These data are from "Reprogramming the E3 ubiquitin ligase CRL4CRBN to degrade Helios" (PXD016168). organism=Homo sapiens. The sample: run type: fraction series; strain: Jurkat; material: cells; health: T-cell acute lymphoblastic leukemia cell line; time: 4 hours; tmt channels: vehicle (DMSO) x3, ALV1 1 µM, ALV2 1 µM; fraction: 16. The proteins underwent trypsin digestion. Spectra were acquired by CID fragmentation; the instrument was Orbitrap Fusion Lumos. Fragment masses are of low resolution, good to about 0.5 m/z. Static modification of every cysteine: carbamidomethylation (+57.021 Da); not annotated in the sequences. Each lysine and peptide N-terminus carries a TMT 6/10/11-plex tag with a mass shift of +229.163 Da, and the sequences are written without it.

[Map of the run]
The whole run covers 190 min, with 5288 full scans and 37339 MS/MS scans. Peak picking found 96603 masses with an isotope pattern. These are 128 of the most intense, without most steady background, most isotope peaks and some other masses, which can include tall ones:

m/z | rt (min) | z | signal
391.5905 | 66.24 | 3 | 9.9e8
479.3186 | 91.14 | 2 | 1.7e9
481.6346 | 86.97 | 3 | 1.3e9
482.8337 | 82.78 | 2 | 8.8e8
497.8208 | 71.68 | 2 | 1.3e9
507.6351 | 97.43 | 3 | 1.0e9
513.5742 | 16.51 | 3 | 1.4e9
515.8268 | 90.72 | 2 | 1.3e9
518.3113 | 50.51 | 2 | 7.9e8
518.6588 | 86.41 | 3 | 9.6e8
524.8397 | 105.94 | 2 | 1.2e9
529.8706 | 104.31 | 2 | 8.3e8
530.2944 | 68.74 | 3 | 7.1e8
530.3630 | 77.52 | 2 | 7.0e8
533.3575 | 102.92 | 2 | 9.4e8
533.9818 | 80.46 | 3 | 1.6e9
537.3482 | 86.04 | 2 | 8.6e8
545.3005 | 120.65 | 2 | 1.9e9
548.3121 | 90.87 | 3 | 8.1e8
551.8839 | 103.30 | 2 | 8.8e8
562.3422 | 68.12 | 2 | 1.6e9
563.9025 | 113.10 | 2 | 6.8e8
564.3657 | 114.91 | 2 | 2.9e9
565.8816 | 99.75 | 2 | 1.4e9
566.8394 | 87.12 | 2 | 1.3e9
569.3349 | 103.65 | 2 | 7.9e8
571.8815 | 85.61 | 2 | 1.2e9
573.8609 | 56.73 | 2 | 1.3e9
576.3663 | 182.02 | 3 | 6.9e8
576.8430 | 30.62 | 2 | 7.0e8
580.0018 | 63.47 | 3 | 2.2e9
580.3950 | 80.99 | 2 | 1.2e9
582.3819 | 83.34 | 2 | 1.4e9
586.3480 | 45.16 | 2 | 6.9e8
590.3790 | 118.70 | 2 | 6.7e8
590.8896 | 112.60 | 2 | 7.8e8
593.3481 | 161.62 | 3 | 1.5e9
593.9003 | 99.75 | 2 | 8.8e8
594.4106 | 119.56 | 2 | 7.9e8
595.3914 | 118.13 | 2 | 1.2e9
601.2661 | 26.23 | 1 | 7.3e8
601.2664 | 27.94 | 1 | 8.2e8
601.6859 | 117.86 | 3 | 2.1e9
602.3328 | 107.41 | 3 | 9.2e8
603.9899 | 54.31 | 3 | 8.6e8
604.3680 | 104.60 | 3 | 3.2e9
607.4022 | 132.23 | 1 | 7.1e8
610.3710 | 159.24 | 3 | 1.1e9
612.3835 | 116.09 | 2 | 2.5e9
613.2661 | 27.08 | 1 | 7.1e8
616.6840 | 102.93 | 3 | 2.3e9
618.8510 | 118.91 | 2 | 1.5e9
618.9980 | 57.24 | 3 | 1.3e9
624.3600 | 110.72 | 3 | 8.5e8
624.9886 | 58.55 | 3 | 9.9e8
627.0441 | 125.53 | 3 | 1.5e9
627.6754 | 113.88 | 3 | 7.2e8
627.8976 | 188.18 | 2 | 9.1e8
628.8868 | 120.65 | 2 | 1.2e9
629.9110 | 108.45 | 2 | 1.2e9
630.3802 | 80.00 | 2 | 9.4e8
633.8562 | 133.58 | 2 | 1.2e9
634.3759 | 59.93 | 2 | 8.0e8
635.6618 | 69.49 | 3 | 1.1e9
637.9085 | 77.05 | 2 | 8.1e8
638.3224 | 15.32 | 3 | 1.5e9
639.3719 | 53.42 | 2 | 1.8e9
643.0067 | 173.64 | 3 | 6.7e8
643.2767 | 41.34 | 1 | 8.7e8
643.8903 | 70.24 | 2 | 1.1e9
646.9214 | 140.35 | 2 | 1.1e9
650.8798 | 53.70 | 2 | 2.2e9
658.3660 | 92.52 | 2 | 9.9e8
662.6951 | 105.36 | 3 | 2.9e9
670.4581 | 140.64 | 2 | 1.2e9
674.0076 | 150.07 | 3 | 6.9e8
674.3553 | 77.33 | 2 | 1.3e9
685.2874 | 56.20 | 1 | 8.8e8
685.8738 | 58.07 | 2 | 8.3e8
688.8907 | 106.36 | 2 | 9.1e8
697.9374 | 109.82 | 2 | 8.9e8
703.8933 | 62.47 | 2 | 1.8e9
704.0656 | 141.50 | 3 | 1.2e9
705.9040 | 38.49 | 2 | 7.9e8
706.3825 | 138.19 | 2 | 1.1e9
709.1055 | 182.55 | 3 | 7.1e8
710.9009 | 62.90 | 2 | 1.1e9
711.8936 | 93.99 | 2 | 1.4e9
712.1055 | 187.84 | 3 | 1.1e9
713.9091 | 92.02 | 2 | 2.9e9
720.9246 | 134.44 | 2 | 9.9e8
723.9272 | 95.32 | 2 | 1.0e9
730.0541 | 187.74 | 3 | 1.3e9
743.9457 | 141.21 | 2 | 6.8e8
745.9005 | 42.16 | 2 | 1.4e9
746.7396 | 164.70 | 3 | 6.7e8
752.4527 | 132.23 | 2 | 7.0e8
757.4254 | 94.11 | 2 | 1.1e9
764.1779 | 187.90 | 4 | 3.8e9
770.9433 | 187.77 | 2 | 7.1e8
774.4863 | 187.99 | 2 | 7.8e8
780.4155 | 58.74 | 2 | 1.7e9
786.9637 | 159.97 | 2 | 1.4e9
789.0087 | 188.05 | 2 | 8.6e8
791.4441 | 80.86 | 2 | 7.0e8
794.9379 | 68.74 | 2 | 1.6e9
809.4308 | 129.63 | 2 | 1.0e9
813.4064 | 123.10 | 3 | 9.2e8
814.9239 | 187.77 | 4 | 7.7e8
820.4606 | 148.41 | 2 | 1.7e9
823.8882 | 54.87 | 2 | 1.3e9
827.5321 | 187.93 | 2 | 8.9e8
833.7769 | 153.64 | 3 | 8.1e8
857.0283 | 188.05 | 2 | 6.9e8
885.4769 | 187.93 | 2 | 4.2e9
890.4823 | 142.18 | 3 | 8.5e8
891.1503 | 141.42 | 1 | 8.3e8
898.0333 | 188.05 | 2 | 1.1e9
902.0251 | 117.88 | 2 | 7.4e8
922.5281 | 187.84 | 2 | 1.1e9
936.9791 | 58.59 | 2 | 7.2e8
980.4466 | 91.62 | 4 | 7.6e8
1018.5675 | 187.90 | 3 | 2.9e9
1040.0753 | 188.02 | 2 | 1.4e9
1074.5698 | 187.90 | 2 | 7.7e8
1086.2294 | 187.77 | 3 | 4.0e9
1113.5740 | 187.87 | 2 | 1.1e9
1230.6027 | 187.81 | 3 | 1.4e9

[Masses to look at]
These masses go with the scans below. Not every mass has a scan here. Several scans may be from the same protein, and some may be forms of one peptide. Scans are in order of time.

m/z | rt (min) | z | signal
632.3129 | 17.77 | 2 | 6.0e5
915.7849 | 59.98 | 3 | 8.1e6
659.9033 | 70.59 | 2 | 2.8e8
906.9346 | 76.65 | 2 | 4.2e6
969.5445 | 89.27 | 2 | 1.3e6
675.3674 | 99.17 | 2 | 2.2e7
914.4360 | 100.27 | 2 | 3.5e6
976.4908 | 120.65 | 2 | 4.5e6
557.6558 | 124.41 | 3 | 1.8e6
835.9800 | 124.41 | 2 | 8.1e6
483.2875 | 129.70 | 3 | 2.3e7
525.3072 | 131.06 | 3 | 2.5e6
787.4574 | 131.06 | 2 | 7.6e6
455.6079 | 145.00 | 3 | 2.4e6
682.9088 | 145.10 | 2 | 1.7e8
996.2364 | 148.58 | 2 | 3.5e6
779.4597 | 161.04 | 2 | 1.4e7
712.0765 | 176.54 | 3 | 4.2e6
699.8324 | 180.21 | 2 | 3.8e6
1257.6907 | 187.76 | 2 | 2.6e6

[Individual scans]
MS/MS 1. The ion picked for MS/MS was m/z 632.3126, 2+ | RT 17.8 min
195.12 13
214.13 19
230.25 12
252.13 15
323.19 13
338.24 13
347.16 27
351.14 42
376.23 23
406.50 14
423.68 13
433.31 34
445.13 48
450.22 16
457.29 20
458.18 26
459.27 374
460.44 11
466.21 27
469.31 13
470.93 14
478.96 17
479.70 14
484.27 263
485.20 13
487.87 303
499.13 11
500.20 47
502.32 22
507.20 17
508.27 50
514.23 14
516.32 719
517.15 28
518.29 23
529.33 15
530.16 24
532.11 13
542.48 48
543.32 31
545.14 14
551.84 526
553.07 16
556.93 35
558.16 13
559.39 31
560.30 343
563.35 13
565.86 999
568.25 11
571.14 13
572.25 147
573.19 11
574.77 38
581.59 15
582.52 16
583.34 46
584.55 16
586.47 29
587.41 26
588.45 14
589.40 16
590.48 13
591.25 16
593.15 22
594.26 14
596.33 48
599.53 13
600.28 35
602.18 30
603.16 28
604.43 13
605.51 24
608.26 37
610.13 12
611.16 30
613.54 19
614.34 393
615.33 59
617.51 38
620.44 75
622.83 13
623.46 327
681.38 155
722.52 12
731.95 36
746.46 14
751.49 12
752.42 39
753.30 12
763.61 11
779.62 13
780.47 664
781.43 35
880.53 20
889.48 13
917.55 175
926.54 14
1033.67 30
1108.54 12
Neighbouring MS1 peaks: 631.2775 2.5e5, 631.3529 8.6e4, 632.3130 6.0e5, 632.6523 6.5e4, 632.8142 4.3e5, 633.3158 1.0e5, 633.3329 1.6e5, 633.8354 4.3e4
Labelled peaks: {"347.16": "y4", "459.27": "b6 2+", "466.21": "y5-H2O", "484.27": "y5", "485.20": "y5 13C", "487.87": "b7 2+", "516.32": "b8 2+", "518.29": "b3", "565.86": "b9 2+", "583.34": "y6", "623.46": "precursor-H2O 2+", "681.38": "b4", "752.42": "a5", "780.47": "b5", "781.43": "b5 13C", "917.55": "b6"}
Candidate sequences:
1) NSSYVHGGVD - firm

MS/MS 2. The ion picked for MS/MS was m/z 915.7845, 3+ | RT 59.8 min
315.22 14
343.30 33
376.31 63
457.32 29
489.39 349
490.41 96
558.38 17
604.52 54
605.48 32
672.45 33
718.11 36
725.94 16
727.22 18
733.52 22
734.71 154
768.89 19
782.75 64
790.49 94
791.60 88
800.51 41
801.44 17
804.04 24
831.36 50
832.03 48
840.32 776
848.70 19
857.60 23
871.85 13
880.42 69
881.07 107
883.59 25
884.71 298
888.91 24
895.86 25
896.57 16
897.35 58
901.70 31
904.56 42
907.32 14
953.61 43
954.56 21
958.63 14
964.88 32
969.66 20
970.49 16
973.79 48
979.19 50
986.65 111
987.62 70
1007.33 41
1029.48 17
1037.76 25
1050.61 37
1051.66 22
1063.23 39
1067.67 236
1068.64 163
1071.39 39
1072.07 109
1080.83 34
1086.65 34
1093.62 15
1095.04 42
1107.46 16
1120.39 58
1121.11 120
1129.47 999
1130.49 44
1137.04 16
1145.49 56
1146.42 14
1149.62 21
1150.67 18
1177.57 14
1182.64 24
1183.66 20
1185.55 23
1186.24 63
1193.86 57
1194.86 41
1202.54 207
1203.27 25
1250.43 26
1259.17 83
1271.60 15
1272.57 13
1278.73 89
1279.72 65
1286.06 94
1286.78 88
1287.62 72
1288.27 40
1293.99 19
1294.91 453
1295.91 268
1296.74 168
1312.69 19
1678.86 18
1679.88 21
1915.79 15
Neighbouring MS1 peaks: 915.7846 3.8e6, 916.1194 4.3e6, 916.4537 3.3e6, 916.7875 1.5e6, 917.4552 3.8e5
Labelled peaks: {"343.30": "b1", "376.31": "y1", "457.32": "b2", "489.39": "y2", "490.41": "y2 13C", "604.52": "y3", "672.45": "b4", "718.11": "b10 2+", "733.52": "y4", "734.71": "y10 2+", "790.49": "y5", "800.51": "b5", "801.44": "b5 13C", "840.32": "b12 2+", "857.60": "b6", "880.42": "y12 2+", "953.61": "y6", "954.56": "y6 13C", "973.79": "y14 2+", "986.65": "b7", "987.62": "b7 13C", "1037.76": "y15 2+", "1050.61": "y7-NH3", "1051.66": "y7-NH3 13C", "1067.67": "y7", "1068.64": "y7 13C", "1129.47": "b17 2+", "1149.62": "b8", "1150.67": "b8 13C", "1182.64": "y8", "1183.66": "y8 13C", "1185.55": "b18 2+", "1202.54": "y18 2+", "1278.73": "b9", "1279.72": "b9 13C", "1678.86": "b12", "1679.88": "b12 13C"}
Candidate sequences:
1) LNTNQGEYEREDNYGEDIK - firm

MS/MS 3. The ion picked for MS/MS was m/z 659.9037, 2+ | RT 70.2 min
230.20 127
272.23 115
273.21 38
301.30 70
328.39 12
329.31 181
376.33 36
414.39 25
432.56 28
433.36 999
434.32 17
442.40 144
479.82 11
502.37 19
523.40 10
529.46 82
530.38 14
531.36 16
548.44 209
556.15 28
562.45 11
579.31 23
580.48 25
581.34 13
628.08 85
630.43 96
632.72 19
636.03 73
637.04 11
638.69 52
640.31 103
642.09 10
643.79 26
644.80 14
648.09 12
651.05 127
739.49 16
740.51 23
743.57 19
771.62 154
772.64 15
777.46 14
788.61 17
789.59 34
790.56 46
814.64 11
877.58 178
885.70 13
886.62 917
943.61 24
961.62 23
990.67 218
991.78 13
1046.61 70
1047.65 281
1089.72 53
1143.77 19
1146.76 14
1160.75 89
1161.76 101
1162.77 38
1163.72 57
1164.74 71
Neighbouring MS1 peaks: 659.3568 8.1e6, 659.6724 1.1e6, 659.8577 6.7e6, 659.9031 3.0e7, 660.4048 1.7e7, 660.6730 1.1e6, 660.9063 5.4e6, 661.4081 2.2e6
Labelled peaks: nothing assigned
Candidate sequences: none found

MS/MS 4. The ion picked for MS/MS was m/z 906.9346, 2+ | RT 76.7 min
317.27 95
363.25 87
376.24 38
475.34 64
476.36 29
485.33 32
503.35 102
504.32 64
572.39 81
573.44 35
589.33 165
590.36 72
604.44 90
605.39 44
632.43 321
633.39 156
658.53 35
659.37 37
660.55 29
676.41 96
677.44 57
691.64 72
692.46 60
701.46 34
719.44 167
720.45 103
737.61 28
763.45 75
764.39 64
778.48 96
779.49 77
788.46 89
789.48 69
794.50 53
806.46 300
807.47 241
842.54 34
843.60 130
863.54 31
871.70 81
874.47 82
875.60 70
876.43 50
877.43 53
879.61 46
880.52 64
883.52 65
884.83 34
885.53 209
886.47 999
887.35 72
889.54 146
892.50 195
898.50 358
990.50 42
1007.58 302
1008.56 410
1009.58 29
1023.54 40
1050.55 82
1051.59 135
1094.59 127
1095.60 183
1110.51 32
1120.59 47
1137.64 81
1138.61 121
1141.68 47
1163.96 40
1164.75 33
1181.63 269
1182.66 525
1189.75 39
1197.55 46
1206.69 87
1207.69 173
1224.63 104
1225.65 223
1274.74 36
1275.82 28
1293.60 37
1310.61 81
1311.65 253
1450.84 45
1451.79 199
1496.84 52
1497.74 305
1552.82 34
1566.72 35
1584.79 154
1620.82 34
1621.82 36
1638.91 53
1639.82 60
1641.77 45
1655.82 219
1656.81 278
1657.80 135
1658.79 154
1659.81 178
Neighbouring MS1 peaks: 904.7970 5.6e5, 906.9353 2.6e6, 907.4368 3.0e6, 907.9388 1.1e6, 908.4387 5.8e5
Labelled peaks: {"317.27": "b1", "363.25": "y3", "485.33": "b2-H2O", "503.35": "b2", "572.39": "y5-NH3", "573.44": "y5-NH3 13C", "589.33": "y5", "590.36": "y5 13C", "604.44": "a3", "632.43": "b3", "633.39": "b3 13C", "659.37": "y6-NH3", "676.41": "y6", "701.46": "b4-H2O", "719.44": "b4", "720.45": "b4 13C", "763.45": "y7", "778.48": "a5", "788.46": "b5-H2O", "806.46": "b5", "885.53": "b6-H2O", "892.50": "y8-H2O", "990.50": "y9-NH3", "1007.58": "y9", "1050.55": "b7", "1094.59": "y10", "1137.64": "b8", "1181.63": "y11", "1206.69": "b9-H2O", "1224.63": "b9", "1293.60": "y12-NH3", "1310.61": "y12", "1450.84": "b11", "1496.84": "y13", "1620.82": "b13-H2O", "1621.82": "b13-H2O 13C", "1638.91": "b13", "1639.82": "b13 13C"}
Candidate sequences:
1) SWESSPFSSPETSR - firm

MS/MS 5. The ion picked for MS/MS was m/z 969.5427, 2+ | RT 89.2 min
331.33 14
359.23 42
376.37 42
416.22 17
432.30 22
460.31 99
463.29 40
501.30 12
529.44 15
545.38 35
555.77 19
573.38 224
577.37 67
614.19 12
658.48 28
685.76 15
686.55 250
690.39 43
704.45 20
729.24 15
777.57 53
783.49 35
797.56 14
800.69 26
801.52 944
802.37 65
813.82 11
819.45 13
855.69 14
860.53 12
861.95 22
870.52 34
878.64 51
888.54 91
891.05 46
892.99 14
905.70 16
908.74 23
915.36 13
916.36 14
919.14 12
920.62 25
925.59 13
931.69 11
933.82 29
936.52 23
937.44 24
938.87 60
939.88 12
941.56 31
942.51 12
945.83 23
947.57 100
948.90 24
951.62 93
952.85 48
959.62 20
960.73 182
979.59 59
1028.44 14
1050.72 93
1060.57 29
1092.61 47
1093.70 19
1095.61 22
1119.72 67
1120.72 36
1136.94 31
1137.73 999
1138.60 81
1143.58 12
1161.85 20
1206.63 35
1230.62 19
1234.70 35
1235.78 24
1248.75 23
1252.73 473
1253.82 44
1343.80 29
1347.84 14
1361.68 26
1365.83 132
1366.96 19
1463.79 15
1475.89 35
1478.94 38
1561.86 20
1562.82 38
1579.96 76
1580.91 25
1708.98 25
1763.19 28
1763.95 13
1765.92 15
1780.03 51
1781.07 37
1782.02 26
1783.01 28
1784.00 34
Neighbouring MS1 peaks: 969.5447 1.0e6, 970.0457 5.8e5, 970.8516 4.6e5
Labelled peaks: {"376.37": "y1", "432.30": "a2", "460.31": "b2", "463.29": "y2", "545.38": "a3", "573.38": "b3", "577.37": "y3", "658.48": "a4", "686.55": "b4", "690.39": "y4", "777.57": "y5", "783.49": "b5-H2O", "801.52": "b5", "802.37": "b5 13C", "870.52": "b6-H2O", "878.64": "y6", "888.54": "b6", "941.56": "b7-H2O", "959.62": "b7", "960.73": "precursor-H2O 2+", "979.59": "y7", "1050.72": "y8", "1060.57": "b8", "1119.72": "y9-H2O", "1137.73": "y9", "1138.60": "y9 13C", "1234.70": "y10-H2O", "1248.75": "b10", "1252.73": "y10", "1253.82": "y10 13C", "1343.80": "b11-H2O", "1361.68": "b11", "1365.83": "y11", "1366.96": "y11 13C", "1475.89": "b12", "1478.94": "y12", "1561.86": "y13-H2O", "1579.96": "y13", "1580.91": "y13 13C"}
Candidate sequences:
1) ETLLN(deam)SATTSLNSK - firm

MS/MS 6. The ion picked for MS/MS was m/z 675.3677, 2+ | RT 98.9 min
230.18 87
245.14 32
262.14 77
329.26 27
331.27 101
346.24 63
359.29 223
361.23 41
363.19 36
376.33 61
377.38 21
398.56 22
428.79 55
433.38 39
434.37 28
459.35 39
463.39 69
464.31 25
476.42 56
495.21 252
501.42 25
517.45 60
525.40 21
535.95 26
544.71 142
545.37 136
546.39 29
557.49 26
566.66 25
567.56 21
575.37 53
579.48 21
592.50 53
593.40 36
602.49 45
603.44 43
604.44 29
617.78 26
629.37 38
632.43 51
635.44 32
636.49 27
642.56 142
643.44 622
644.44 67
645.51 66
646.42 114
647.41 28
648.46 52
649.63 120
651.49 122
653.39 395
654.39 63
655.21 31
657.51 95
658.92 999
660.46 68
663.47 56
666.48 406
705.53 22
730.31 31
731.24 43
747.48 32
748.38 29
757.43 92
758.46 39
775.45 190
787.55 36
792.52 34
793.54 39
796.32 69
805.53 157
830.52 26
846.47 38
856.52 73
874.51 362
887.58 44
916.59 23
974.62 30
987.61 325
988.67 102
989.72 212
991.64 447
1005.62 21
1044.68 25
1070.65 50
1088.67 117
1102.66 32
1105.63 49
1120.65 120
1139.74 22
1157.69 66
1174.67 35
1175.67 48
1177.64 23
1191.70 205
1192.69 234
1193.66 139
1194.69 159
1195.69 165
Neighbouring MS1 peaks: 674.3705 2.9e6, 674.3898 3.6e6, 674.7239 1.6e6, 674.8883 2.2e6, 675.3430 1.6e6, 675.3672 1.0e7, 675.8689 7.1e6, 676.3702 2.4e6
Labelled peaks: {"262.14": "y2", "331.27": "a1", "346.24": "y3-NH3", "359.29": "b1", "363.19": "y3", "459.35": "y4-NH3", "476.42": "y4", "517.45": "a2", "545.37": "b2", "546.39": "b2 13C", "557.49": "y5-H2O", "575.37": "y5", "646.42": "a3", "666.48": "precursor-H2O 2+", "747.48": "a4", "757.43": "b4-H2O", "758.46": "b4-H2O 13C", "775.45": "b4", "787.55": "y7-H2O", "805.53": "y7", "856.52": "b5-H2O", "874.51": "b5", "987.61": "b6", "988.67": "b6 13C", "991.64": "y8", "1070.65": "b7-H2O", "1088.67": "b7", "1157.69": "b8-H2O", "1175.67": "b8"}
Candidate sequences:
1) EWETVLTSR - firm

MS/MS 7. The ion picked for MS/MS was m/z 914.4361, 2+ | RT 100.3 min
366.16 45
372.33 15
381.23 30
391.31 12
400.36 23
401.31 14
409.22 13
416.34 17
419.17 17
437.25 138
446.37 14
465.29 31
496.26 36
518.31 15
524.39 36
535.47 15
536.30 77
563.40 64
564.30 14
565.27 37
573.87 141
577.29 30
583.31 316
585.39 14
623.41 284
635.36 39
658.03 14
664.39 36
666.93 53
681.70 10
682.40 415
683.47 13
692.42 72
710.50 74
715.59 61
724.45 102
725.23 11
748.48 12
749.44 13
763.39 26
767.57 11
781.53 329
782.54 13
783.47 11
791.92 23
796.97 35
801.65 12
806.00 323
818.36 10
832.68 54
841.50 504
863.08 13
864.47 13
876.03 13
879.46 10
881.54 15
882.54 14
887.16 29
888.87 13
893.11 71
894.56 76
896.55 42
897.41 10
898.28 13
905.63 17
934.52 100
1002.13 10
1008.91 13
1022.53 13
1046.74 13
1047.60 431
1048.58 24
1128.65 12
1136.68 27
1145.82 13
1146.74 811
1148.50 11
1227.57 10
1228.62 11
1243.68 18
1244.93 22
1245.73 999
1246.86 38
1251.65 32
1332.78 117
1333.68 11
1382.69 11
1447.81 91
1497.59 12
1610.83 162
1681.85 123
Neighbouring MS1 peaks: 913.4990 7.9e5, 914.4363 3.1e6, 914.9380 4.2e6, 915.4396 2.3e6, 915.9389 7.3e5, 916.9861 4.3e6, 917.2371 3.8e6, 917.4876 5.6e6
Labelled peaks: {"381.23": "y3", "496.26": "y4", "565.27": "y5-H2O", "577.29": "b3", "583.31": "y5", "682.40": "y6", "683.47": "y6 13C", "692.42": "b4", "763.39": "y7-H2O", "781.53": "y7", "782.54": "y7 13C", "894.56": "y8", "934.52": "b6", "1047.60": "b7", "1048.58": "b7 13C", "1136.68": "y10", "1146.74": "b8", "1245.73": "b9", "1246.86": "b9 13C", "1251.65": "y11", "1332.78": "b10", "1333.68": "b10 13C", "1447.81": "b11", "1610.83": "b12", "1681.85": "b13"}
Candidate sequences:
1) TDMDNQIVVSDYAQ - firm

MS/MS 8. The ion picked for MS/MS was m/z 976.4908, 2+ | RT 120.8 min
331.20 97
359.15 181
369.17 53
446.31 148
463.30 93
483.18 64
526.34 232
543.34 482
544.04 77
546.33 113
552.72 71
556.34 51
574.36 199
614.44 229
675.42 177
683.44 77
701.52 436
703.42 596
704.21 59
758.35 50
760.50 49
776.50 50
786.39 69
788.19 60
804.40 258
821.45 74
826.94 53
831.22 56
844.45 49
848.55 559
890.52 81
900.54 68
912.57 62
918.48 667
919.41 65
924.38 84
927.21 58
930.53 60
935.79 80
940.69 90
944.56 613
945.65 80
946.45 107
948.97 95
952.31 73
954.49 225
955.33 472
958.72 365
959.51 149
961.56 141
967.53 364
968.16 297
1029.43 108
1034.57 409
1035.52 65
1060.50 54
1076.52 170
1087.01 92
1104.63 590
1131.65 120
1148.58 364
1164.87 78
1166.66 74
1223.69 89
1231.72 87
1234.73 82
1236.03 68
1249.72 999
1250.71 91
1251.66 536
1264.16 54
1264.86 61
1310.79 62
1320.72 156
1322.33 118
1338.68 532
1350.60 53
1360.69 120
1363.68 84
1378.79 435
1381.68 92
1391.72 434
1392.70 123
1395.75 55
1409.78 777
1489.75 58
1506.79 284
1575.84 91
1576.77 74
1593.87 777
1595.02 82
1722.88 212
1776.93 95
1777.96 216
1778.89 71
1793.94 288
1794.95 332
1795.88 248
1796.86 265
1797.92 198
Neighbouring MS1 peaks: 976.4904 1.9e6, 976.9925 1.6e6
Labelled peaks: {"331.20": "a1", "359.15": "b1 or y3", "446.31": "y4 or b2", "526.34": "y5-NH3", "543.34": "y5", "546.33": "a3", "556.34": "b3-H2O", "574.36": "b3", "614.44": "y6", "675.42": "a4", "683.44": "y7-H2O", "701.52": "y7", "703.42": "b4", "776.50": "a5", "786.39": "b5-H2O", "804.40": "b5", "848.55": "y8", "890.52": "a6", "900.54": "b6-H2O", "918.48": "b6", "919.41": "b6 13C", "967.53": "precursor-H2O 2+", "1034.57": "y9", "1035.52": "y9 13C", "1104.63": "b7", "1131.65": "y10-NH3", "1148.58": "y10", "1223.69": "a8", "1231.72": "y11-H2O", "1234.73": "b8-NH3", "1249.72": "y11", "1250.71": "y11 13C", "1251.66": "b8", "1310.79": "a9", "1320.72": "b9-H2O", "1338.68": "b9", "1360.69": "y12-H2O", "1378.79": "y12", "1381.68": "a10", "1391.72": "b10-H2O", "1409.78": "b10", "1506.79": "y13 or b11", "1575.84": "b12-H2O or y14-H2O", "1593.87": "y14", "1595.02": "y14 13C", "1777.96": "b14", "1778.89": "b14 13C"}
Candidate sequences:
1) ESQETNWFSAPSALR - firm

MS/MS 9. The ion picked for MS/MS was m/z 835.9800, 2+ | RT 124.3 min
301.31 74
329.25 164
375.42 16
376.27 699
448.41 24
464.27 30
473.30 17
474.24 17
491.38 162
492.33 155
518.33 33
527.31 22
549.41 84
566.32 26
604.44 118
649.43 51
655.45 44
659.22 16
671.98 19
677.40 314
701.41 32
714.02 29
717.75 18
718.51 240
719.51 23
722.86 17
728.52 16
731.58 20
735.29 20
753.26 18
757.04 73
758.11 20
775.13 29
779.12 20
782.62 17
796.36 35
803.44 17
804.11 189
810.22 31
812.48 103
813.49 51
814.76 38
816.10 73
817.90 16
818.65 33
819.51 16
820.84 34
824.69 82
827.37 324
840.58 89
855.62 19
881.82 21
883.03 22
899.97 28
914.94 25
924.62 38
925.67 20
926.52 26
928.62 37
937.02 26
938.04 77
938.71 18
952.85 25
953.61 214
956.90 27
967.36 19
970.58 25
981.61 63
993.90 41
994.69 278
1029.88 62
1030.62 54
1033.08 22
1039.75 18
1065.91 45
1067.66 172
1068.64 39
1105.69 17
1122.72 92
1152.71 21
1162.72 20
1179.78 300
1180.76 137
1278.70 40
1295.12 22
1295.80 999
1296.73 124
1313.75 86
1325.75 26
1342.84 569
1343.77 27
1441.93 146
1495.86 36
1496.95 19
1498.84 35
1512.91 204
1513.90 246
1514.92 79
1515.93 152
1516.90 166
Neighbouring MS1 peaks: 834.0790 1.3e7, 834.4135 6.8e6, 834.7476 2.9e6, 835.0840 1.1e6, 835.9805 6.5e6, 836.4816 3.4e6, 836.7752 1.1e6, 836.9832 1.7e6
Labelled peaks: {"301.31": "a1", "329.25": "b1", "376.27": "y1", "491.38": "y2", "492.33": "b2", "549.41": "b3", "604.44": "y3", "649.43": "a4", "677.40": "b4", "701.41": "y4-NH3", "718.51": "y4", "719.51": "y4 13C", "812.48": "a5", "827.37": "precursor-H2O 2+", "840.58": "b5", "953.61": "b6", "994.69": "y6", "1067.66": "b7", "1068.64": "b7 13C", "1122.72": "y7", "1152.71": "a8", "1179.78": "y8", "1180.76": "b8", "1278.70": "b9-NH3", "1295.80": "b9", "1296.73": "b9 13C", "1325.75": "y9-NH3", "1342.84": "y9", "1343.77": "y9 13C"}
Candidate sequences:
1) VYGQYLNLDK - firm

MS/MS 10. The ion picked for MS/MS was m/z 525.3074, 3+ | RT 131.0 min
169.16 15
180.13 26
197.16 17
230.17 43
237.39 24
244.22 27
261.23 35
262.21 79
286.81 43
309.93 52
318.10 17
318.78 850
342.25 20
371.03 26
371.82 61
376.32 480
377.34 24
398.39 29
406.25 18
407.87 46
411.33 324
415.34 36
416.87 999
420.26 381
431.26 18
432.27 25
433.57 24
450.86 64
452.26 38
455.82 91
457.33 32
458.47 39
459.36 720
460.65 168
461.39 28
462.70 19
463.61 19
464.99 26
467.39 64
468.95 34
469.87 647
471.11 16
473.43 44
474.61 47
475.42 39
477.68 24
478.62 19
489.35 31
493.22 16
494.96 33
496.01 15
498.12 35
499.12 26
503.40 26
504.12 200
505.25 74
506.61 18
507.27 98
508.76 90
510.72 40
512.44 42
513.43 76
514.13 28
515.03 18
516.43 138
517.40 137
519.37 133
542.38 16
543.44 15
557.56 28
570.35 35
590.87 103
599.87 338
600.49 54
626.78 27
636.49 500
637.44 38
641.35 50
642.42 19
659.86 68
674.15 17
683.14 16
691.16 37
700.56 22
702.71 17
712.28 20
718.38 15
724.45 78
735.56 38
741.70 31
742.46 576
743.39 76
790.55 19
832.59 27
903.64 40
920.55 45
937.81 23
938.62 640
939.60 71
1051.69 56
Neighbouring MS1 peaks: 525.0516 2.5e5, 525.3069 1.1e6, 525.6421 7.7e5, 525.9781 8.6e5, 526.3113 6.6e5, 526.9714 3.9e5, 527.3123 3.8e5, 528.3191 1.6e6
Labelled peaks: {"318.78": "y3 2+", "376.32": "y1", "411.33": "b5-H2O 2+", "416.87": "y5 2+", "420.26": "b5 2+", "467.39": "y6 2+", "469.87": "b6 2+", "519.37": "precursor-H2O 3+", "636.49": "y3", "637.44": "y3 13C", "641.35": "b3", "642.42": "b3 13C", "735.56": "y4", "742.46": "b4", "743.39": "b4 13C", "832.59": "y5", "938.62": "b6", "939.60": "b6 13C", "1051.69": "b7"}
Candidate sequences:
1) FTYTPVLM(ox)K - firm

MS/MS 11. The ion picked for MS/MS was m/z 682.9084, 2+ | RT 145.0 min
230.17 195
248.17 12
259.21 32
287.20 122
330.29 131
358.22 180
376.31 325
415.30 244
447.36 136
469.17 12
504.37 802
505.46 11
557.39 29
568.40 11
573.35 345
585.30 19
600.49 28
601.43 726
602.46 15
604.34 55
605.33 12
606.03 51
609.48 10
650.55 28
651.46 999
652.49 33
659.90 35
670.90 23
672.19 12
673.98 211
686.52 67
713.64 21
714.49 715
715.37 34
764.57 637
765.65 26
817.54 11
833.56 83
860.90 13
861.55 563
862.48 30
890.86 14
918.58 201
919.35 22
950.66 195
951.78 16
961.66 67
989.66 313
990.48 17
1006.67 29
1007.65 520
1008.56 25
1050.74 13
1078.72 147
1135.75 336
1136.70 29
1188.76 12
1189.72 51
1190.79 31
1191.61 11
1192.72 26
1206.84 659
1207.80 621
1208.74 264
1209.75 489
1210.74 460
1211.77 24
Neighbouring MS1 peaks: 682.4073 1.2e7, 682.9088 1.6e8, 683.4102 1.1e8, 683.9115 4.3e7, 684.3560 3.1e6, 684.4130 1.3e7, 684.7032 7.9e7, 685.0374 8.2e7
Labelled peaks: {"259.21": "a1", "287.20": "b1", "330.29": "a2", "358.22": "b2", "376.31": "y1", "415.30": "b3", "447.36": "y2", "504.37": "y3", "505.46": "y3 13C", "601.43": "b4", "602.46": "b4 13C", "651.46": "y4", "652.49": "y4 13C", "673.98": "precursor-H2O 2+", "686.52": "a5", "714.49": "b5", "715.37": "b5 13C", "764.57": "y5", "765.65": "y5 13C", "833.56": "a6", "861.55": "b6", "862.48": "b6 13C", "918.58": "b7", "950.66": "y6", "951.78": "y6 13C", "961.66": "a8", "989.66": "b8", "990.48": "b8 13C", "1007.65": "y7", "1008.56": "y7 13C", "1078.72": "y8"}
Candidate sequences:
1) GAGWLFGAK - firm

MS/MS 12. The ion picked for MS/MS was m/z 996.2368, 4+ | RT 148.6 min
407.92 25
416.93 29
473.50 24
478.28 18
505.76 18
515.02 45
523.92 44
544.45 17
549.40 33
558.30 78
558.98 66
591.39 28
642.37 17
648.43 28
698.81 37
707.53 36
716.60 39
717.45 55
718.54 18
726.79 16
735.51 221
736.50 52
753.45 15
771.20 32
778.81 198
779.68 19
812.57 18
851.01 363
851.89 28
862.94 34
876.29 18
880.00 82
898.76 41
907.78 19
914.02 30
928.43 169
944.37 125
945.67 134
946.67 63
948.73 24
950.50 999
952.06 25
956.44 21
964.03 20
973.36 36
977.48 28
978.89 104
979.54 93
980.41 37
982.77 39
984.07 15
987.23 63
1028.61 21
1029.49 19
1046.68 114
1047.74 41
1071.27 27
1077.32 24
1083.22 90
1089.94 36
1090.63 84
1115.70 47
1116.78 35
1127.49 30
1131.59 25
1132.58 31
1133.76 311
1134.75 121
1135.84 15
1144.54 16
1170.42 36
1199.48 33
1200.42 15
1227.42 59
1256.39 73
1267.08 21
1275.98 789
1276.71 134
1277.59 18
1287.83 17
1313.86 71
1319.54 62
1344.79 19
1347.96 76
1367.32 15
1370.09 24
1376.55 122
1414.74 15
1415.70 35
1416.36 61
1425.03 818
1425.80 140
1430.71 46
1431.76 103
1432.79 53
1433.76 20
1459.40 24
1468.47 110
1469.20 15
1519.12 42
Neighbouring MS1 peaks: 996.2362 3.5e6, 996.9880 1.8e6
Labelled peaks: {"591.39": "b3", "648.43": "b4", "717.45": "b5-H2O", "718.54": "b5-H2O 13C", "735.51": "b5", "851.01": "y23 3+", "880.00": "y24 3+", "945.67": "b7", "946.67": "b7 13C", "950.50": "b18 2+ or y27 3+", "1046.68": "b8", "1047.74": "b8 13C", "1083.22": "y31 3+", "1115.70": "b9-H2O", "1116.78": "b9-H2O 13C", "1133.76": "b9", "1134.75": "b9 13C", "1275.98": "y23 2+", "1287.83": "b11", "1344.79": "b12", "1376.55": "y26 2+", "1425.03": "y27 2+", "1431.76": "b13", "1432.79": "b13 13C", "1468.47": "y28 2+"}
Candidate sequences:
1) FTLGSPLTSPGGSPGGCPGEETWHQQYGLGHSLSPR with an M+1 precursor - tentative
2) FTLGSPLTSPGGSPGGCPGEETWHQ(deam)QYGLGHSLSPR - speculative
3) FTLGSPLTSPGGSPGGCPGEETWHQQ(deam)YGLGHSLSPR - speculative
A deamidated peptide is hard to tell from a heavier isotope of the unmodified one.

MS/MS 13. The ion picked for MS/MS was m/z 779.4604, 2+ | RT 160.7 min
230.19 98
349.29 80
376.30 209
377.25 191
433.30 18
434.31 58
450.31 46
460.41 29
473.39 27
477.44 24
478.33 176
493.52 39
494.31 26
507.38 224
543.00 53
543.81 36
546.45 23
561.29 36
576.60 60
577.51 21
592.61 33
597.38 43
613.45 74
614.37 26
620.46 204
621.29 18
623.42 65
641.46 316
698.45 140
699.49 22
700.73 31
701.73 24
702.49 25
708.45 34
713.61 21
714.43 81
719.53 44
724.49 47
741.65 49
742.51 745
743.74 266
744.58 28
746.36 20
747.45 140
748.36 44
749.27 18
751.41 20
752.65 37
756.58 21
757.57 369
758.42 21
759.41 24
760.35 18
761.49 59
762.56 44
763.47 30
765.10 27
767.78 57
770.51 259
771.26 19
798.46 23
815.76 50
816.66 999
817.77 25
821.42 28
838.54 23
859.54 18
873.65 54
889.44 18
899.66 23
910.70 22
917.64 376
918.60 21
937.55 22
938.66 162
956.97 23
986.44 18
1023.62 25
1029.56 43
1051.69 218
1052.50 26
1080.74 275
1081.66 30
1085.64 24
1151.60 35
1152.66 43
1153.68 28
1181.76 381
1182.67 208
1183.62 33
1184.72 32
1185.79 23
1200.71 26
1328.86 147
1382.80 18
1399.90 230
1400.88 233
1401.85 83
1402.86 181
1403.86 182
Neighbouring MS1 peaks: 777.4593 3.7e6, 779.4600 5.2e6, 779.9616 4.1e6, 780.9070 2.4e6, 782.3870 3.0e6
Relative to scan 10, this peptide measures about 15.99 Da lighter. Shared peaks include scan 10's b3, b4, b6, b7 and y1. Shifted by that mass: that scan's y3 to 620.46, y4 to 719.53, y5 to 816.66.
Labelled peaks: {"349.29": "a1", "376.30": "y1", "460.41": "b2-H2O", "478.33": "b2", "507.38": "y2", "613.45": "a3", "620.46": "y3", "621.29": "y3 13C", "623.42": "b3-H2O", "641.46": "b3", "702.49": "y4-NH3", "714.43": "a4", "719.53": "y4", "724.49": "b4-H2O", "742.51": "b4", "770.51": "precursor-H2O 2+", "816.66": "y5", "817.77": "y5 13C", "821.42": "b5-H2O", "899.66": "y6-H2O", "917.64": "y6", "918.60": "y6 13C", "938.66": "b6", "1051.69": "b7", "1052.50": "b7 13C", "1080.74": "y7", "1081.66": "y7 13C", "1181.76": "y8"}
Candidate sequences:
1) FTYTPVLMK - firm

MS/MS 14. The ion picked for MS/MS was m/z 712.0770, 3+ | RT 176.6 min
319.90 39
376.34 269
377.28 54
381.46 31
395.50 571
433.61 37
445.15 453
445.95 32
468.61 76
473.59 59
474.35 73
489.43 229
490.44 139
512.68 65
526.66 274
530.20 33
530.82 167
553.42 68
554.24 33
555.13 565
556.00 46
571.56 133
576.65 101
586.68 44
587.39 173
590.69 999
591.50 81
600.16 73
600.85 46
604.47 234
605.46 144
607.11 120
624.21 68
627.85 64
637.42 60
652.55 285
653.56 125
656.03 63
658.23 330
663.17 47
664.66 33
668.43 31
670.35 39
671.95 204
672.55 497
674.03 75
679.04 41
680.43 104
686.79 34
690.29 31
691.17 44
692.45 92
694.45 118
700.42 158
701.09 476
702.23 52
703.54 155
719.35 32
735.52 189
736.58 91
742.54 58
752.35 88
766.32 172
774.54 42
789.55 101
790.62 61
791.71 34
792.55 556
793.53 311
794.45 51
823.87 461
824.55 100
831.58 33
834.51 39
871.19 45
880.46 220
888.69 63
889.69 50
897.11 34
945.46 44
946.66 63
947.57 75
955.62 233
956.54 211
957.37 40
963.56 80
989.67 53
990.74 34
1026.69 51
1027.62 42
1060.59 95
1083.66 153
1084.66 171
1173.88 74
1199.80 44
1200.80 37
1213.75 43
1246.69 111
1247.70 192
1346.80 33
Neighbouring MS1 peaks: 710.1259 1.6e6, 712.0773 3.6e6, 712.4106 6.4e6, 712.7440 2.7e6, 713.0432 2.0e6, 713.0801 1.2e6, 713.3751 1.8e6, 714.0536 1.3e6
Labelled peaks: {"376.34": "y1", "377.28": "y1 13C", "395.50": "b5 2+", "445.15": "b6 2+", "489.43": "y2", "526.66": "b7 2+", "553.42": "b3", "554.24": "b3 13C", "555.13": "b8 2+", "587.39": "y3-NH3", "590.69": "b9 2+", "604.47": "y3", "652.55": "b4", "653.56": "b4 13C", "671.95": "b10 2+", "700.42": "b11 2+", "735.52": "y4", "736.58": "y4 13C", "766.32": "b12 2+", "774.54": "y5-H2O", "789.55": "b5", "790.62": "b5 13C", "792.55": "y5", "793.53": "y5 13C", "823.87": "b13 2+", "880.46": "b14 2+", "888.69": "b6", "955.62": "y6", "1026.69": "y7", "1027.62": "y7 13C", "1083.66": "y8", "1246.69": "y9"}
Candidate sequences:
1) PLLVHVYGAYGMDLK - firm

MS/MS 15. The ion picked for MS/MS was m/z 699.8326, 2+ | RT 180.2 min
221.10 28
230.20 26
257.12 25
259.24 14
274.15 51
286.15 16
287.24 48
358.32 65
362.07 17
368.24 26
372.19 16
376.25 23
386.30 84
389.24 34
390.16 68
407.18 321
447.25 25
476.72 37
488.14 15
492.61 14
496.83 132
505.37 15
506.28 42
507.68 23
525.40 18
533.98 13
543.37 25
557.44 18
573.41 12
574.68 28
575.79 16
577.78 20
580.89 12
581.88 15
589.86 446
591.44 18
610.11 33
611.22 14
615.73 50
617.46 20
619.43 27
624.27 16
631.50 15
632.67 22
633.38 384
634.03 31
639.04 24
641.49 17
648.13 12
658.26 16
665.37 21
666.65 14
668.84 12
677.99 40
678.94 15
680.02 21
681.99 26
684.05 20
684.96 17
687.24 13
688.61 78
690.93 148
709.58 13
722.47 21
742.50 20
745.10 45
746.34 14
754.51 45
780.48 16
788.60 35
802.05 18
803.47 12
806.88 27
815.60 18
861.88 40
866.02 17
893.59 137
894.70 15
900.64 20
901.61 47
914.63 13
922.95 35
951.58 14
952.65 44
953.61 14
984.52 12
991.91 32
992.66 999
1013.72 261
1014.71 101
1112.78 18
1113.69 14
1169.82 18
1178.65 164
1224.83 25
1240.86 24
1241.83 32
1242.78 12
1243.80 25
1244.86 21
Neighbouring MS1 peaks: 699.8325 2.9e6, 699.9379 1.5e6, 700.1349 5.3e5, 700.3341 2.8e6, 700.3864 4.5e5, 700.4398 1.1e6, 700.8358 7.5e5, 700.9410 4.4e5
Labelled peaks: {"221.10": "y2", "287.24": "b1", "358.32": "b2", "389.24": "y3-H2O", "407.18": "y3", "506.28": "y4", "619.43": "y5", "665.37": "b4", "690.93": "precursor-H2O 2+", "893.59": "b6", "894.70": "b6 13C", "992.66": "b7", "1178.65": "b8"}
Candidate sequences:
1) GAFCDLVWSD - firm

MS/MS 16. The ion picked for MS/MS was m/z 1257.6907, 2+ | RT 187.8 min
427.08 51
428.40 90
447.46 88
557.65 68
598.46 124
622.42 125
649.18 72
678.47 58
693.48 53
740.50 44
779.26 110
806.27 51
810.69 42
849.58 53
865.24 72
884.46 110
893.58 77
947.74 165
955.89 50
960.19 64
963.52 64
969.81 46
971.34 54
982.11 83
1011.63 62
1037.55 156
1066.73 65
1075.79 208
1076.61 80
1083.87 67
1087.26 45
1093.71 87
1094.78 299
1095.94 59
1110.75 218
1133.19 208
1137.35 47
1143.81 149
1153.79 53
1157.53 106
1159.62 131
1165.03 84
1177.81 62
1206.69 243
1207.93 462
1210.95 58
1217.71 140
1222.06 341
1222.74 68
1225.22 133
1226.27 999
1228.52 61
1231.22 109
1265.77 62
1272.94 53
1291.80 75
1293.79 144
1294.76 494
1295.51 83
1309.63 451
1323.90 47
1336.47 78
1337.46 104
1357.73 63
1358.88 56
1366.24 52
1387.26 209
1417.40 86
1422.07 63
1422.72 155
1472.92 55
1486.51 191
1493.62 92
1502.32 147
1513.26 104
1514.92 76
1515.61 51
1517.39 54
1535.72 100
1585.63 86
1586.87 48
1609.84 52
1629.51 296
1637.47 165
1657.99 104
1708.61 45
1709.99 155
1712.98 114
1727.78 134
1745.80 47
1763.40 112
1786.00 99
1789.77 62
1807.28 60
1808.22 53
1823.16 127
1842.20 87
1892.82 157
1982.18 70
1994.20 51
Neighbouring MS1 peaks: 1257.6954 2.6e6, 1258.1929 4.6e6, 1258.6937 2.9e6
Labelled peaks: {"428.40": "b2", "622.42": "y3", "693.48": "y4", "893.58": "b6", "963.52": "b7-NH3", "1075.79": "b8-H2O", "1093.71": "b8", "1206.69": "b9", "1222.06": "y9", "1265.77": "a10", "1291.80": "y10-NH3", "1293.79": "b10", "1892.82": "b16", "1982.18": "y16-H2O"}
Candidate sequences:
1) VVSQYSSLLSPMSVNAVM(ox)K - good

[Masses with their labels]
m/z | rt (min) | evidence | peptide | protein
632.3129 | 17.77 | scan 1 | NSSYVHGGVD | G3BP2
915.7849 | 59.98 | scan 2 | LNTNQGEYEREDNYGEDIK | TTC14
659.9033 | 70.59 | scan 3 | unknown | -
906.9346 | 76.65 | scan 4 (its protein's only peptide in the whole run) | SWESSPFSSPETSR | MTFR2 (rests on one peptide)
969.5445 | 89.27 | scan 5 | ETLLN(deam)SATTSLNSK | CCT4
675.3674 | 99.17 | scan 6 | EWETVLTSR | HIRA
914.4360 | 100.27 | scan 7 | TDMDNQIVVSDYAQ | CCT4
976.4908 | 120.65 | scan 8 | ESQETNWFSAPSALR | PPP2R3C
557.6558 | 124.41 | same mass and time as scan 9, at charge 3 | VYGQYLNLDK | PPP2R3C
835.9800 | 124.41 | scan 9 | VYGQYLNLDK | PPP2R3C
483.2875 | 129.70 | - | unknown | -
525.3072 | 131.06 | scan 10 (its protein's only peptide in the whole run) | FTYTPVLM(ox)K | NFATC3 (rests on one peptide)
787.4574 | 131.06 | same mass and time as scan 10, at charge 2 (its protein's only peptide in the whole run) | FTYTPVLM(ox)K | NFATC3 (rests on one peptide)
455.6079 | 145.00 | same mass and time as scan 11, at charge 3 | GAGWLFGAK | PPP6C
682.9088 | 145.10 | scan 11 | GAGWLFGAK | PPP6C
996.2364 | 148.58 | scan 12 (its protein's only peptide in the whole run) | FTLGSPLTSPGGSPGGCPGEETWHQQYGLGHSLSPR with an M+1 precursor (uncertain) | NFATC3 (rests on one peptide)
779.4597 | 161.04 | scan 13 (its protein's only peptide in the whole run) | FTYTPVLMK | NFATC3 (rests on one peptide)
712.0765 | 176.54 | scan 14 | PLLVHVYGAYGMDLK | PREPL
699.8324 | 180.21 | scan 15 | GAFCDLVWSD | PPP6C
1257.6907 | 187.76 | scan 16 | VVSQYSSLLSPMSVNAVM(ox)K | CCT4

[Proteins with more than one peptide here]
- Scans 5, 7 and 16: 3 peptides of T-complex protein 1 subunit delta (CCT4, P50991). These scans cover residues 161-193 and 258-271 of its 539 residues.
- Scans 8 and 9: 2 peptides of Serine/threonine-protein phosphatase 2A regulatory subunit B'' subunit gamma (PPP2R3C, Q969Q6). These scans cover residues 263-287 of its 453 residues.
- Scans 10, 12 and 13: 2 peptides of Nuclear factor of activated T-cells, cytoplasmic 3 (NFATC3, Q12968). These scans cover residues 203-238 and 695-703 of its 1075 residues.
- Scans 11 and 15: 2 peptides of Serine/threonine-protein phosphatase 6 catalytic subunit (PPP6C, O00743). These scans cover residues 189-198 and 211-219 of its 305 residues.